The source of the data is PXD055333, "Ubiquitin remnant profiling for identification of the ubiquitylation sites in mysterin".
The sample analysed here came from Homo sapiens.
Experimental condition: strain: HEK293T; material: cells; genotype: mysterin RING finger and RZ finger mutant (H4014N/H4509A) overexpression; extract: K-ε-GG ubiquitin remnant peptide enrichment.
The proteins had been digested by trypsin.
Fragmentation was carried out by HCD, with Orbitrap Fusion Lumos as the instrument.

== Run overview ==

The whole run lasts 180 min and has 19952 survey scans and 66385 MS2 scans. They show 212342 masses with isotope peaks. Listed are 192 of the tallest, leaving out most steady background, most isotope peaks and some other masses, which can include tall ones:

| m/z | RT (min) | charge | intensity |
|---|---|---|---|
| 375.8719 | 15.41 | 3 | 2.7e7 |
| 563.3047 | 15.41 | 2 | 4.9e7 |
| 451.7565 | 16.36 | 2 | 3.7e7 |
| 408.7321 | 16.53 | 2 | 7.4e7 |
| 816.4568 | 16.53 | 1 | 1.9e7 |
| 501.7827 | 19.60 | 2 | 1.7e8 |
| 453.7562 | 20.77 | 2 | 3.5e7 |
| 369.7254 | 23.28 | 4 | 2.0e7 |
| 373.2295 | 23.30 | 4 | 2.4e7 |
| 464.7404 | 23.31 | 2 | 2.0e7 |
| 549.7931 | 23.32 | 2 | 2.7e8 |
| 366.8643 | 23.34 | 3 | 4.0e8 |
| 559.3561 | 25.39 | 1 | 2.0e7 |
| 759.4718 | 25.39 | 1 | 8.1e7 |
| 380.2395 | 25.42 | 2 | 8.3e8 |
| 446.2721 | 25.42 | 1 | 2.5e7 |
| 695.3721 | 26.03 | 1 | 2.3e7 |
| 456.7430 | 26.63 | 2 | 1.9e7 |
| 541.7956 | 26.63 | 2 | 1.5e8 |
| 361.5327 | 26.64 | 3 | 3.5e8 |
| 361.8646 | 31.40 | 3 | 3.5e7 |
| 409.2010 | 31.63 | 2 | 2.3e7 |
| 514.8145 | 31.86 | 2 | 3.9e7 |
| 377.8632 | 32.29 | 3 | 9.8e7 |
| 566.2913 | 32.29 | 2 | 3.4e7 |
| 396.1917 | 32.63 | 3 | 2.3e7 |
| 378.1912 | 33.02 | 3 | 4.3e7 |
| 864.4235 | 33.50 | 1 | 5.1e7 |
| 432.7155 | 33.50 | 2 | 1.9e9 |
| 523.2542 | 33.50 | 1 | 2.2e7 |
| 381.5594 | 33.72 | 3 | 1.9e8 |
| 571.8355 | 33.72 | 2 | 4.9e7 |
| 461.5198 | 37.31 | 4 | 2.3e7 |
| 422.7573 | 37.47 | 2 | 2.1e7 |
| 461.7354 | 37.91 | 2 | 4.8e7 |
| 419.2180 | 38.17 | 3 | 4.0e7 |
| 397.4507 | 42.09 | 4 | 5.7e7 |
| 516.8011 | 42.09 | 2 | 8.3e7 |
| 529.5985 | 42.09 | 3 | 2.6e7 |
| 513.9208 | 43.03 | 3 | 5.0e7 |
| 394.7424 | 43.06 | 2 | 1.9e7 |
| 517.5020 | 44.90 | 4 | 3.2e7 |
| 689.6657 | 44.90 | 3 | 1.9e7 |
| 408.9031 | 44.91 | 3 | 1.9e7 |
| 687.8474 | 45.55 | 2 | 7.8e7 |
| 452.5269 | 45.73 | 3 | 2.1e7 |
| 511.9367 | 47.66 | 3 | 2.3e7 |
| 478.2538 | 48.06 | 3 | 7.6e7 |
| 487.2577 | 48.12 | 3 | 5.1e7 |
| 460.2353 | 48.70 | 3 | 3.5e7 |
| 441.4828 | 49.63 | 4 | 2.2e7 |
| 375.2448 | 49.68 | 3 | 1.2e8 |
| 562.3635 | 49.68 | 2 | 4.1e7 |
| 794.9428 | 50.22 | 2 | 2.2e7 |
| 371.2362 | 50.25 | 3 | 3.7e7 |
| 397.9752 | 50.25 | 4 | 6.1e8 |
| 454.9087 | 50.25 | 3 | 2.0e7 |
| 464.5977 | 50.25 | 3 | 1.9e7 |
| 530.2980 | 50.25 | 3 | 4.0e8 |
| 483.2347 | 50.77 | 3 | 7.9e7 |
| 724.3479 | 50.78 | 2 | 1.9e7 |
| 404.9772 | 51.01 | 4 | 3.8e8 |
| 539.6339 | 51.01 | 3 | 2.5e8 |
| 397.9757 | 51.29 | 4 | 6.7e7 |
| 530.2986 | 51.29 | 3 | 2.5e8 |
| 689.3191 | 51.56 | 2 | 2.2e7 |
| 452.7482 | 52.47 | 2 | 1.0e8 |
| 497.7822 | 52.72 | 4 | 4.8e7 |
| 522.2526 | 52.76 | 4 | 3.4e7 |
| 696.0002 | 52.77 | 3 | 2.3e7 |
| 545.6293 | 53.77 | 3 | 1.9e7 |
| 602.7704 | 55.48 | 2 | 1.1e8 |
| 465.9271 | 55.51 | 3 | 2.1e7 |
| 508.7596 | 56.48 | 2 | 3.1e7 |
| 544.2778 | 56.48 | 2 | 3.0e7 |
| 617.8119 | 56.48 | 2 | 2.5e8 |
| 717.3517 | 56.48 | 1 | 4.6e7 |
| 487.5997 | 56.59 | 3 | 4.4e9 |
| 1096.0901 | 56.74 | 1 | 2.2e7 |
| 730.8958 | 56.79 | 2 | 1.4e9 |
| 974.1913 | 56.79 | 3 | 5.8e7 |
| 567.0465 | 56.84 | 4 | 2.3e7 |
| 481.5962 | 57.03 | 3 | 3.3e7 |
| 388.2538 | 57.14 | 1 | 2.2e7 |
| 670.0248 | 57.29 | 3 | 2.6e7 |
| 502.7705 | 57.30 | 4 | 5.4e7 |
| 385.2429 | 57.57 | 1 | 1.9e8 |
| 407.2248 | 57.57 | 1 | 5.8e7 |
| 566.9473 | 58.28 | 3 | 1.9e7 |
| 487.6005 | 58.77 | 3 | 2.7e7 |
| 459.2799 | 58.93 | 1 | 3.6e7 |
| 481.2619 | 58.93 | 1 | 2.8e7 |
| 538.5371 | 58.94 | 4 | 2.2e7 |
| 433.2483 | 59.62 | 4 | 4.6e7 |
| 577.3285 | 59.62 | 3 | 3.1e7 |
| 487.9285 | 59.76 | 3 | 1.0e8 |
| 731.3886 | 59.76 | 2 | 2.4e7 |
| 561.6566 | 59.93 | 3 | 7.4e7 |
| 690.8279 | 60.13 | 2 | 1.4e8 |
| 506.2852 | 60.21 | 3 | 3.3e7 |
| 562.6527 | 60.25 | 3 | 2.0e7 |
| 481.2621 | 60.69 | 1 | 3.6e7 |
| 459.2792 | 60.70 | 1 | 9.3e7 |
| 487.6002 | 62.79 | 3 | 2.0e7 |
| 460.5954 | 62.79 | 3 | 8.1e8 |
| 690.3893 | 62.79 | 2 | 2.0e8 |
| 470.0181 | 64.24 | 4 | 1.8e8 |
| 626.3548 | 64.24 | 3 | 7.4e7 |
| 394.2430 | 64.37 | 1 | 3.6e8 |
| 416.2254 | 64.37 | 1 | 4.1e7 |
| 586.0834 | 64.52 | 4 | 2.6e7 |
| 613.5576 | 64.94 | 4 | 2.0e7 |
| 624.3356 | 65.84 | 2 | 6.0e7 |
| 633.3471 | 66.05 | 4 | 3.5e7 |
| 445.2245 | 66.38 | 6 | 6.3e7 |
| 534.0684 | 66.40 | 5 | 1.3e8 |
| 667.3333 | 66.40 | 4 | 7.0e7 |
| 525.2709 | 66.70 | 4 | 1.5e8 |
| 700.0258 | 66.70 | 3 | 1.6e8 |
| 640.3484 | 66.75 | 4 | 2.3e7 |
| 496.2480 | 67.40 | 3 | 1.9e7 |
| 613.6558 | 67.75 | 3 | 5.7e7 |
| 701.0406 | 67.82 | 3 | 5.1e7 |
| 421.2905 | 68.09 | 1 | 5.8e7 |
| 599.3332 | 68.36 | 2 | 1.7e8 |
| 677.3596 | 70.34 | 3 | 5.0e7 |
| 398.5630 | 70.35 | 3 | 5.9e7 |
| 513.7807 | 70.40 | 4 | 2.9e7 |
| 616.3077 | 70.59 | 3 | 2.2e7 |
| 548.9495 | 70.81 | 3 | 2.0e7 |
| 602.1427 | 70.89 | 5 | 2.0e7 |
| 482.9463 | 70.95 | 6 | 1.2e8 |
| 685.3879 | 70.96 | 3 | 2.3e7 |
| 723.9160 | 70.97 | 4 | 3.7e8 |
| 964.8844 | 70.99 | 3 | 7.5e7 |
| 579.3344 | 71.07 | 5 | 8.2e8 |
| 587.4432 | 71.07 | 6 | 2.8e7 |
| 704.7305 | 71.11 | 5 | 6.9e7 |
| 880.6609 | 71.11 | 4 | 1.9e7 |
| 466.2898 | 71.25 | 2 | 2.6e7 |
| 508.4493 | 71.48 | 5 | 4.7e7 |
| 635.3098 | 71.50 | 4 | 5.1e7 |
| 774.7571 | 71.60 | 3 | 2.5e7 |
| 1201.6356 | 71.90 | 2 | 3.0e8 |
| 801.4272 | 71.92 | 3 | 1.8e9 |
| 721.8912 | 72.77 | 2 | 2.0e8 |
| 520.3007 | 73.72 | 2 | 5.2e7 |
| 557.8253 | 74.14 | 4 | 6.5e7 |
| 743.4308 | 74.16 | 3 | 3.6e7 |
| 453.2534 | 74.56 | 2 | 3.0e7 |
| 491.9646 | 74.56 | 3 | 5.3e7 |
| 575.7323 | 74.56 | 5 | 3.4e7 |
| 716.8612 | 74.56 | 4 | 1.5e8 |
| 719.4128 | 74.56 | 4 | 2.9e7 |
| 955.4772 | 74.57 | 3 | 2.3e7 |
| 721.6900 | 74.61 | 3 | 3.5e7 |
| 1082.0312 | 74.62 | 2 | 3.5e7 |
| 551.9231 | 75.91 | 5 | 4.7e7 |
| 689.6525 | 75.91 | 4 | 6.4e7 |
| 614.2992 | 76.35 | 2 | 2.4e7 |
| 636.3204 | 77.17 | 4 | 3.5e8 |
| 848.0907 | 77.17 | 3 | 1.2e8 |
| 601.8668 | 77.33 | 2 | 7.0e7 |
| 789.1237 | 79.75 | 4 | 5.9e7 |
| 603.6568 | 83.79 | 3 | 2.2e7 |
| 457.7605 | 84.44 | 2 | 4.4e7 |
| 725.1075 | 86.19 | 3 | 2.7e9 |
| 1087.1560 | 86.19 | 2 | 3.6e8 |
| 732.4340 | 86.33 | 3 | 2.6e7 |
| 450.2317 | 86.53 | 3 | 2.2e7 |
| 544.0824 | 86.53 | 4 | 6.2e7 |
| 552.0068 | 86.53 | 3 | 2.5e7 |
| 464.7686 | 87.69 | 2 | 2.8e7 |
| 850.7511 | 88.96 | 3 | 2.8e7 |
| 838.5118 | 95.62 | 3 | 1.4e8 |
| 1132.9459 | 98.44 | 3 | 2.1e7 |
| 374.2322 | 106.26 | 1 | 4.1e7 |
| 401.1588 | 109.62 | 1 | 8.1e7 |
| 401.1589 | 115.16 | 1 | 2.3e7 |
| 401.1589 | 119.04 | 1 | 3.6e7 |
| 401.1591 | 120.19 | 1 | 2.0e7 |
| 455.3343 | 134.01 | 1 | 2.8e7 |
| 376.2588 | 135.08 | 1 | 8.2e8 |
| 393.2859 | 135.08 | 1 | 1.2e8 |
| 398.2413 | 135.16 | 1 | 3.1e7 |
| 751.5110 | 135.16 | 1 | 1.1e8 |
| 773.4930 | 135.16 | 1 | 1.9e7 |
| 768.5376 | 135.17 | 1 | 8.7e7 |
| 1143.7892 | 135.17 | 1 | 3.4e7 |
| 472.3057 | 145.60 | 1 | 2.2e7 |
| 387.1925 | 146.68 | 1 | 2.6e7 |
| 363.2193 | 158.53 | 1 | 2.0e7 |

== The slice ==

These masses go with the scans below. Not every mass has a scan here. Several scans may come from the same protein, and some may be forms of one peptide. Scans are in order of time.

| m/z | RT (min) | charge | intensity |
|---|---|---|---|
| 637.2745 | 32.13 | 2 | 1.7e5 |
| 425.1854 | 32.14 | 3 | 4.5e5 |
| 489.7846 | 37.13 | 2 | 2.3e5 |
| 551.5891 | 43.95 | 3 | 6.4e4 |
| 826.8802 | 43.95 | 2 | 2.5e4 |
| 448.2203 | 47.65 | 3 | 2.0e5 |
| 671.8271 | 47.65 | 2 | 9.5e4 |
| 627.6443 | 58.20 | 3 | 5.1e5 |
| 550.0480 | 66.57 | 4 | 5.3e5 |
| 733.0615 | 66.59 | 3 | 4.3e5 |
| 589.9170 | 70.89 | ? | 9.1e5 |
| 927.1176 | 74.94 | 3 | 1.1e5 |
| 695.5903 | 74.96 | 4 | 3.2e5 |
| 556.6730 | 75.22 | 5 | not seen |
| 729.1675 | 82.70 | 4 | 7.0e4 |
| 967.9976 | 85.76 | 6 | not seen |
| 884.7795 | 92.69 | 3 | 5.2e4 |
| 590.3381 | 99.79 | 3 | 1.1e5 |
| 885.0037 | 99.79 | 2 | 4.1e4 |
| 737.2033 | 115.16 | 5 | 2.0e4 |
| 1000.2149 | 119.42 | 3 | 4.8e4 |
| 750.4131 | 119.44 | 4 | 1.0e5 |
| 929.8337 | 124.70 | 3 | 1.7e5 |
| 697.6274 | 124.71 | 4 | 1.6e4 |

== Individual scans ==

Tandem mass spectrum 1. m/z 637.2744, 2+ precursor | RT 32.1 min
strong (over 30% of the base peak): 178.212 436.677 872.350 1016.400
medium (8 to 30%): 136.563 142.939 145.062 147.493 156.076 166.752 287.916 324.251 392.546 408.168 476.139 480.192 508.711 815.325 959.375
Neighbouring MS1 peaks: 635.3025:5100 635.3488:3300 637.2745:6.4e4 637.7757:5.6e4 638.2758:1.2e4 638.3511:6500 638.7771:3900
Assignment: SGLGSGPK(gg)C(cam)C(cam)H
Posterior probability: 99%
Alternative assignments: nothing close
Source protein: Glutathione S-transferase 3, mitochondrial (MGST3, O14880)
Assigned peaks:
156.08 y1
476.14 y3
815.33 y5
408.17 y5 2+
872.35 y6
436.68 y6 2+
959.38 y7
480.19 y7 2+
1016.40 y8
508.71 y8 2+
145.06 b2

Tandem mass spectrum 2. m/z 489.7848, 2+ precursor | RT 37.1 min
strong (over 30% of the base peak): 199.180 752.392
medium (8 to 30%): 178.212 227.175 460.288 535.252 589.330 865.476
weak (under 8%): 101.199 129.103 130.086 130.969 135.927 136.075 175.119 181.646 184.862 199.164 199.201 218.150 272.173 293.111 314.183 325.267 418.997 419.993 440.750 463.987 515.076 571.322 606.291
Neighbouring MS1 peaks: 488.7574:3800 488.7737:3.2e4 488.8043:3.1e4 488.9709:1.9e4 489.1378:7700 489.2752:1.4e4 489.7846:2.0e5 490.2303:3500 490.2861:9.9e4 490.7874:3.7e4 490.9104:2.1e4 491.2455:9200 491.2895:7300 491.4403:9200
Assignment: LIYEK(gg)AK
Posterior probability: 99%
Alternative assignments: nothing close
Source protein: Large ribosomal subunit protein uL30 (RPL7, P18124)
Assigned peaks:
218.15 y2
460.29 y3
589.33 y4
752.39 y5
865.48 y6
227.18 b2
129.10 y1-H2O
130.09 y1-NH3
571.32 y4-H2O
199.18 a2
293.11 internal-YE
314.18 internal-K(gg)A
535.25 internal-YEK(gg)
606.29 internal-YEK(gg)A
136.08 imm(Y)

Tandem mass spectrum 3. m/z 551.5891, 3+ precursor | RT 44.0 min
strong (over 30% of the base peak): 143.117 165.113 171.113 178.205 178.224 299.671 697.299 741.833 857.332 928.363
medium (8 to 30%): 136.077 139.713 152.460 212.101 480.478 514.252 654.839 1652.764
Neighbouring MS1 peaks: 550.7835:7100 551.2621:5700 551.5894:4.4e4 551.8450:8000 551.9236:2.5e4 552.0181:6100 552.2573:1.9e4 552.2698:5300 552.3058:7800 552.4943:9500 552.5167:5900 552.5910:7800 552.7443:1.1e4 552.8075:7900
Assignment: AVPTNK(gg)AC(cam)FDC(cam)GAK
Posterior probability: 90%
Alternative assignments: nothing close
Source protein: ADP-ribosylation factor GTPase-activating protein 2 (ARFGAP2, Q8N6H7)
Assigned peaks:
697.30 y6
857.33 y7
928.36 y8
741.83 y12 2+
171.11 b2
143.12 a2
1652.76 prec

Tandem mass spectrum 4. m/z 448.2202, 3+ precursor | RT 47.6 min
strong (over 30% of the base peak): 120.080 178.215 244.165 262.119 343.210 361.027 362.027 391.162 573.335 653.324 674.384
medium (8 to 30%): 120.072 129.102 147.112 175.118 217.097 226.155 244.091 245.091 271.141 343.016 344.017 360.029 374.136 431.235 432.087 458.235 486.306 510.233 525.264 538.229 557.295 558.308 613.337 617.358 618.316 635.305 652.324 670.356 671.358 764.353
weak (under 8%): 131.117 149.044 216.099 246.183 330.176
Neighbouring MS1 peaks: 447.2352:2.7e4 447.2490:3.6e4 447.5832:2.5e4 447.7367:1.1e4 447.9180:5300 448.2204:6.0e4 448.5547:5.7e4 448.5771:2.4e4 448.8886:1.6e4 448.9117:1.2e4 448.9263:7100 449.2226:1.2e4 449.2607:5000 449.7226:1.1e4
Assignment: FNEFMTSK(gg)PK
Posterior probability: 99%
Alternative assignments: nothing close
Source protein: Formin-binding protein 1 (FNBP1, Q96RU3)
Assigned peaks:
147.11 y1
244.17 y2
486.31 y3
573.34 y4
674.38 y5
262.12 b2
391.16 b3
538.23 b4
129.10 y1-H2O
226.16 y2-H2O
245.09 b2-NH3
374.14 b3-NH3
510.23 a4
216.10 internal-NE-CO
244.09 internal-NE
330.18 internal-SK(gg)
120.08 imm(F)

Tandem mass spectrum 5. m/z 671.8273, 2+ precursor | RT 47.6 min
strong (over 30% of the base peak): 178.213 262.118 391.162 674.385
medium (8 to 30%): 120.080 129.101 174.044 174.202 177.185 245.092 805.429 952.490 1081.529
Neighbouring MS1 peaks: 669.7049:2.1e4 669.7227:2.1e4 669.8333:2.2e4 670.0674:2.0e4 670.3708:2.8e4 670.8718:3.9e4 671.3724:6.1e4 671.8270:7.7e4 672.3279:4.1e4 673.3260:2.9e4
Same neutral mass as scan 4, at another charge and at about the same time. The peaks in common include that scan's b2, b3 and y5.
Assignment: FNEFMTSK(gg)PK
Posterior probability: 70%
Alternative assignments: FNEFMTSKPK(gg) [20%]
The fragments leave the site open.
Source protein: Formin-binding protein 1 (FNBP1, Q96RU3)
Assigned peaks (first sequence):
674.39 y5
805.43 y6
952.49 y7
1081.53 y8
262.12 b2
391.16 b3
129.10 y1-H2O
245.09 b2-NH3
120.08 imm(F)

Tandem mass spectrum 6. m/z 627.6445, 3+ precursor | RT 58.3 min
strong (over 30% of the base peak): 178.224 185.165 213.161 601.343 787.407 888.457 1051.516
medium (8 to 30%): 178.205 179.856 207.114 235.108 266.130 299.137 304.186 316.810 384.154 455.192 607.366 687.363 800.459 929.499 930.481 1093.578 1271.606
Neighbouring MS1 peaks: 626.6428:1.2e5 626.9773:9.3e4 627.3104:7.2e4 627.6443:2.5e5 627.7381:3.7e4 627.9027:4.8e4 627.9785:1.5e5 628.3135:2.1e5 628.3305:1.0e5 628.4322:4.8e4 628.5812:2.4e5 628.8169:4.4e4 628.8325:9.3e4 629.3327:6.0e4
Assignment: VLYAYGYYTGEPSK(gg)R
Posterior probability: 90%
Alternative assignments: nothing close
Source protein: Glutathione S-transferase 3, mitochondrial (MGST3, O14880)
Assigned peaks:
601.34 y4
787.41 y6
888.46 y7
1051.52 y8
1271.61 y10
213.16 b2
185.17 a2
207.11 internal-YA-CO
235.11 internal-YA
384.15 internal-YGY
455.19 internal-YAYG

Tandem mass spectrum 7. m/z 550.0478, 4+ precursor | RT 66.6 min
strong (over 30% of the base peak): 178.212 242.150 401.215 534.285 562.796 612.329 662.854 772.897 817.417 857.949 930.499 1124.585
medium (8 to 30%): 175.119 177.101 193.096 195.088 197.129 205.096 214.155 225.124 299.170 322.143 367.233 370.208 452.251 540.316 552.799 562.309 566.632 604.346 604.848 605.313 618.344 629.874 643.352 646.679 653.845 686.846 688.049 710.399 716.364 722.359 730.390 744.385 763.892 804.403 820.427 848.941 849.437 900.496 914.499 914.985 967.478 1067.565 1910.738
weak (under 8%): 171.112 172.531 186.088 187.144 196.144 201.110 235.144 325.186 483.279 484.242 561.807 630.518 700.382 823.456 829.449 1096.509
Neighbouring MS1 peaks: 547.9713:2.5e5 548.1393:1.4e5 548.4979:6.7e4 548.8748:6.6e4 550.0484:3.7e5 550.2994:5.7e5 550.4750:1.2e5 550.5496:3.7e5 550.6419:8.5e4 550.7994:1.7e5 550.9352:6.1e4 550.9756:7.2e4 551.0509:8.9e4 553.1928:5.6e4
Assignment: GAIQLGIGYTVGHLSSK(gg)PER
Posterior probability: 99%
Alternative assignments: nothing close
Source protein: Phosphatidylinositol 4-phosphate 5-kinase type-1 gamma (PIP5K1C, O60331)
Assigned peaks:
175.12 y1
401.22 y3
201.11 y3 2+
643.35 y4
730.39 y5
817.42 y6
930.50 y7
1067.57 y8
534.29 y8 2+
1124.59 y9
562.80 y9 2+
612.33 y10 2+
662.85 y11 2+
744.39 y12 2+
772.90 y13 2+
857.95 y15 2+
914.50 y16 2+
242.15 b3
370.21 b4
540.32 b6
653.85 y11-H2O 2+
763.89 y13-H2O 2+
820.43 y14-H2O 2+
848.94 y15-H2O 2+
849.44 y15-NH3 2+
214.16 a3
171.11 internal-LG
195.09 internal-GH
299.17 internal-QLG
322.14 internal-GYT

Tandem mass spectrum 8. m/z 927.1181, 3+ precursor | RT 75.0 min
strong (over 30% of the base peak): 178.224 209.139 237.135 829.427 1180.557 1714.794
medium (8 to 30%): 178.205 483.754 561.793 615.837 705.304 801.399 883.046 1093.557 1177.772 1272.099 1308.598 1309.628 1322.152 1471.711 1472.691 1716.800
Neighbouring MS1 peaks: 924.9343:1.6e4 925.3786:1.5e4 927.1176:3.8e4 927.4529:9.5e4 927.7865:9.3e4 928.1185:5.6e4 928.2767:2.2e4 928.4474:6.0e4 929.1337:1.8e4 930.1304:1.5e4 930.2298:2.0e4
Assignment: HVNIDHLHVGWYQSTYYGSFVTR
Posterior probability: 90%
Alternative assignments: nothing close
Source protein: Eukaryotic translation initiation factor 3 subunit H (EIF3H, O15372)
Assigned peaks:
1180.56 y10
1308.60 y11
1714.79 y14
1272.10 y21 2+
237.14 b2
829.43 b7
483.75 b8 2+
561.79 b10 2+
1471.71 b12
209.14 a2

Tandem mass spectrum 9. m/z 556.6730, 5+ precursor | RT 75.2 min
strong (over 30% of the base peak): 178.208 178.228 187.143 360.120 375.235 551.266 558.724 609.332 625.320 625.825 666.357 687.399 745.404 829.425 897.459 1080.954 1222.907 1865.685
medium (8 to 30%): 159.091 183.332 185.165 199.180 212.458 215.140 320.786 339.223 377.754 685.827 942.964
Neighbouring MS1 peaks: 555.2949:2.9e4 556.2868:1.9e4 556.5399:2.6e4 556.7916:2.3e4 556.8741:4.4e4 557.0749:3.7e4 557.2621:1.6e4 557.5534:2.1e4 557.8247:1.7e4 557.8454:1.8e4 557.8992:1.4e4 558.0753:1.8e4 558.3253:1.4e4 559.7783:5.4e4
Assignment: HVNIDHLHVGWYQSTYYGSFVTR
Posterior probability: 60%
Alternative assignments: another sequence or form [40%]
Source protein: Eukaryotic translation initiation factor 3 subunit H (EIF3H, O15372), if the peptide is right
Assigned peaks:
375.24 y3
609.33 y5
666.36 y6
829.43 b7
159.09 imm(W)

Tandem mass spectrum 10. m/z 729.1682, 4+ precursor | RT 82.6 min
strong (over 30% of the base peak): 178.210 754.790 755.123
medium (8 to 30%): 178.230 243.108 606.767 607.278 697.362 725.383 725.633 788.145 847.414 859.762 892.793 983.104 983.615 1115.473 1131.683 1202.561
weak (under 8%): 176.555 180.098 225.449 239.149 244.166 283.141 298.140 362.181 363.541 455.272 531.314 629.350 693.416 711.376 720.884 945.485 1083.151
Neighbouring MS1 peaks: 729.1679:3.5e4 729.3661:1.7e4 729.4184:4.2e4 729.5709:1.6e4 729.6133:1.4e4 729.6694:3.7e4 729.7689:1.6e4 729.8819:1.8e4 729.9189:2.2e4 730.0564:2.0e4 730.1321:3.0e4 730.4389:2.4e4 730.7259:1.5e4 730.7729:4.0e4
Assignment: AGNFYVPAEPKLAFVIRIRGINGVSPK
Posterior probability: 60%
Alternative assignments: another sequence or form [40%]
Source protein: Large ribosomal subunit protein uL30 (RPL7, P18124), if the peptide is right
Assigned peaks:
244.17 y2
983.10 y18 2+
1083.15 y20 2+
1131.68 y21 2+
754.79 y21 3+
243.11 b3
455.27 y9-H2O 2+
298.14 internal-PAE
755.12 y21 3+ 13C
983.62 y18 2+ 13C

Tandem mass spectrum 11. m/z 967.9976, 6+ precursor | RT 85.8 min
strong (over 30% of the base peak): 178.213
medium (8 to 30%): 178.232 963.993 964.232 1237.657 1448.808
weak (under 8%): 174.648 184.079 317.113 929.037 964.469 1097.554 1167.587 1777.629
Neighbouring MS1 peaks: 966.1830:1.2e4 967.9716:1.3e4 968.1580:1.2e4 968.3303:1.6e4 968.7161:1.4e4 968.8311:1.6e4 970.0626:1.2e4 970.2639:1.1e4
Assignment: unassigned

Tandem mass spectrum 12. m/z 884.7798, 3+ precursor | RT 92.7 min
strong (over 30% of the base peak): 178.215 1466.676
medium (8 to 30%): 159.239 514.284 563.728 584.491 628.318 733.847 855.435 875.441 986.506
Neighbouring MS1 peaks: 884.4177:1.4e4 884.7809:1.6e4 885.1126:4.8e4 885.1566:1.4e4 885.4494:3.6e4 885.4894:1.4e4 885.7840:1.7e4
Assignment: EAEFLQK(gg)LLPGYYMNLNQNPR
Posterior probability: 60%
Alternative assignments: another sequence or form [40%]
Source protein: Phosphatidylinositol 4-phosphate 5-kinase type-1 gamma (PIP5K1C, O60331) (or a close relative), if the peptide is right
Assigned peaks:
628.32 y5
855.44 y7
1466.68 y12
733.85 y12 2+

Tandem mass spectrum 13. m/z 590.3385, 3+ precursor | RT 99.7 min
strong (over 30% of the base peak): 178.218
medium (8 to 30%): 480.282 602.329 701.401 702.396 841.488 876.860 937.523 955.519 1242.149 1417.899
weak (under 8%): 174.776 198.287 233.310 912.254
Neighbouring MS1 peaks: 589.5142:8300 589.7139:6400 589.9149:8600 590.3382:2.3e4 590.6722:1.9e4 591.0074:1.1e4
Assignment: KVTSWVLNTFLGYLK
Posterior probability: 90%
Alternative assignments: nothing close
Source protein: Glutamyl-tRNA(Gln) amidotransferase subunit B, mitochondrial (GATB, O75879)
Assigned peaks:
480.28 y4
841.49 y7
955.52 y8
602.33 b5
701.40 b6
937.52 y8-H2O

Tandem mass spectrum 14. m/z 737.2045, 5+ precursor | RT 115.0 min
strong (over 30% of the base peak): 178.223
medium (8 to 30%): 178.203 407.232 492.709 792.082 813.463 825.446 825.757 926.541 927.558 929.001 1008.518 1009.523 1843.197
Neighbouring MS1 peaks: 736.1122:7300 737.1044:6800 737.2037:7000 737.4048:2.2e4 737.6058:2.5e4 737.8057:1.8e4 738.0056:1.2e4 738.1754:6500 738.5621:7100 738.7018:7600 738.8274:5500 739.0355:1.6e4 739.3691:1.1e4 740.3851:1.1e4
Assignment: SRGALGSIALLGLVGTTVC(cam)SAFQHLGWVKSGLGSGPK
Posterior probability: 60%
Alternative assignments: another sequence or form [40%]
Source protein: Glutathione S-transferase 3, mitochondrial (MGST3, O14880), if the peptide is right
Assigned peaks:
1008.52 y19 2+
792.08 y23 3+
813.46 b9
407.23 b9 2+
926.54 b10

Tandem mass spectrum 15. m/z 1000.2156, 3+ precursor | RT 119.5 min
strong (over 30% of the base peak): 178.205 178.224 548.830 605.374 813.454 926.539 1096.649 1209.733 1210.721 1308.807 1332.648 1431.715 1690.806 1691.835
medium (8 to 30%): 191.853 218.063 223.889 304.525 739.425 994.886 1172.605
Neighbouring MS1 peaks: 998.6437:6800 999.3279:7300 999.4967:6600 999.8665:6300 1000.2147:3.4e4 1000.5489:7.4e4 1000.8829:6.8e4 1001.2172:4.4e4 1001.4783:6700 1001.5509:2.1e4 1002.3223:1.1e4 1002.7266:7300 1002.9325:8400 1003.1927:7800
Assignment: SRGALGSIALLGLVGTTVC(cam)SAFQHLGWVK
Posterior probability: 90%
Alternative assignments: nothing close
Source protein: Glutathione S-transferase 3, mitochondrial (MGST3, O14880)
Assigned peaks:
739.43 y6
1172.61 y10
1332.65 y11
1431.72 y12
1690.81 y15
813.45 b9
926.54 b10
1096.65 b12
548.83 b12 2+
1209.73 b13
605.37 b13 2+
1308.81 b14

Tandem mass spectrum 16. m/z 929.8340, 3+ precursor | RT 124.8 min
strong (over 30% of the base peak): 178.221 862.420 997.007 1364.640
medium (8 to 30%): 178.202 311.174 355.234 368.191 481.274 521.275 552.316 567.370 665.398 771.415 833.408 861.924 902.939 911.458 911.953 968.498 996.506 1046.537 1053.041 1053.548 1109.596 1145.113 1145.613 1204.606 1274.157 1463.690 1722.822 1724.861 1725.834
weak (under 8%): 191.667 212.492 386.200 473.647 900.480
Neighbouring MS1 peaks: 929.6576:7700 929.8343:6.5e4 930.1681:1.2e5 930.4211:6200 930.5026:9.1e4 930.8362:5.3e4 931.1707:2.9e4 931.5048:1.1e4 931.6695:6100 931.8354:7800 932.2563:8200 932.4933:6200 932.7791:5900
Assignment: GALGSIALLGLVGTTVC(cam)SAFQHLGW(diox)VK
Posterior probability: 85%
Alternative assignments: another sequence or form [15%]
Source protein: Glutathione S-transferase 3, mitochondrial (MGST3, O14880)
Assigned peaks:
521.28 y4
771.42 y6
1046.54 y8
1204.61 y10
1364.64 y11
1463.69 y12
833.41 y14 2+
1722.82 y15
861.92 y15 2+
911.46 y16 2+
996.51 y18 2+
1053.04 y19 2+
1109.60 y20 2+
1145.11 y21 2+
386.20 b5
902.94 y16-NH3 2+
368.19 b5-H2O
481.27 b6-H2O
552.32 b7-H2O
665.40 b8-H2O
355.23 internal-ALLG
862.42 y15 2+ 13C
911.95 y16 2+ 13C
997.01 y18 2+ 13C
1053.55 y19 2+ 13C
1145.61 y21 2+ 13C

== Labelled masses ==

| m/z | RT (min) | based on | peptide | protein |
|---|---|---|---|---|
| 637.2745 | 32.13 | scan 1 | SGLGSGPK(gg)C(cam)C(cam)H | MGST3 |
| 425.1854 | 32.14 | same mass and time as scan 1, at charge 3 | SGLGSGPK(gg)C(cam)C(cam)H | MGST3 |
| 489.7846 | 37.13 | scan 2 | LIYEK(gg)AK | RPL7 |
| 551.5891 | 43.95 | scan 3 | AVPTNK(gg)AC(cam)FDC(cam)GAK | ARFGAP2 |
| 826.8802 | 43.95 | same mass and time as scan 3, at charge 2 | AVPTNK(gg)AC(cam)FDC(cam)GAK | ARFGAP2 |
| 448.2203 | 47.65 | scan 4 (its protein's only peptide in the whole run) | FNEFMTSK(gg)PK | FNBP1 (rests on one peptide) |
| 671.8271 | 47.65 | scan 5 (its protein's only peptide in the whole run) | FNEFMTSK(gg)PK (site uncertain) | FNBP1 (rests on one peptide) |
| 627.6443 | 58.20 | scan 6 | VLYAYGYYTGEPSK(gg)R | MGST3 |
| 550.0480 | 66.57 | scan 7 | GAIQLGIGYTVGHLSSK(gg)PER | PIP5K1C |
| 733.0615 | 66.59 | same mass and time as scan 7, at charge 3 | GAIQLGIGYTVGHLSSK(gg)PER | PIP5K1C |
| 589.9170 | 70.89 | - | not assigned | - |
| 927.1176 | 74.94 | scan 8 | HVNIDHLHVGWYQSTYYGSFVTR | EIF3H |
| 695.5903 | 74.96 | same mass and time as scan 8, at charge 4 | HVNIDHLHVGWYQSTYYGSFVTR | EIF3H |
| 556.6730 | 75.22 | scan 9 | HVNIDHLHVGWYQSTYYGSFVTR (uncertain) | EIF3H, if the peptide is right |
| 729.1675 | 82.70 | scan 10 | AGNFYVPAEPKLAFVIRIRGINGVSPK (uncertain) | RPL7, if the peptide is right |
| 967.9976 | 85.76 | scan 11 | not assigned | - |
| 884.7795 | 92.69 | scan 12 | EAEFLQK(gg)LLPGYYMNLNQNPR (uncertain) | PIP5K1C (or a close relative), if the peptide is right |
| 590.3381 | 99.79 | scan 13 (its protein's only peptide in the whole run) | KVTSWVLNTFLGYLK | GATB (rests on one peptide) |
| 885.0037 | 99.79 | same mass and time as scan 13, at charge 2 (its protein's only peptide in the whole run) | KVTSWVLNTFLGYLK | GATB (rests on one peptide) |
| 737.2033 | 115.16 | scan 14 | SRGALGSIALLGLVGTTVC(cam)SAFQHLGWVKSGLGSGPK (uncertain) | MGST3, if the peptide is right |
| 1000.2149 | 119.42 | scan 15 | SRGALGSIALLGLVGTTVC(cam)SAFQHLGWVK | MGST3 |
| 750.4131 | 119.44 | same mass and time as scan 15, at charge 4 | SRGALGSIALLGLVGTTVC(cam)SAFQHLGWVK | MGST3 |
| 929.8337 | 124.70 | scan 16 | GALGSIALLGLVGTTVC(cam)SAFQHLGW(diox)VK | MGST3 |
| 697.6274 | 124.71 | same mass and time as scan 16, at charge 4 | GALGSIALLGLVGTTVC(cam)SAFQHLGW(diox)VK | MGST3 |

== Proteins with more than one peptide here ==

- Scans 1, 6, 15 and 16: 4 peptides of Glutathione S-transferase 3, mitochondrial (MGST3, O14880). These scans cover residues 98-152 of its 152 residues. Scan 14 may belong here too.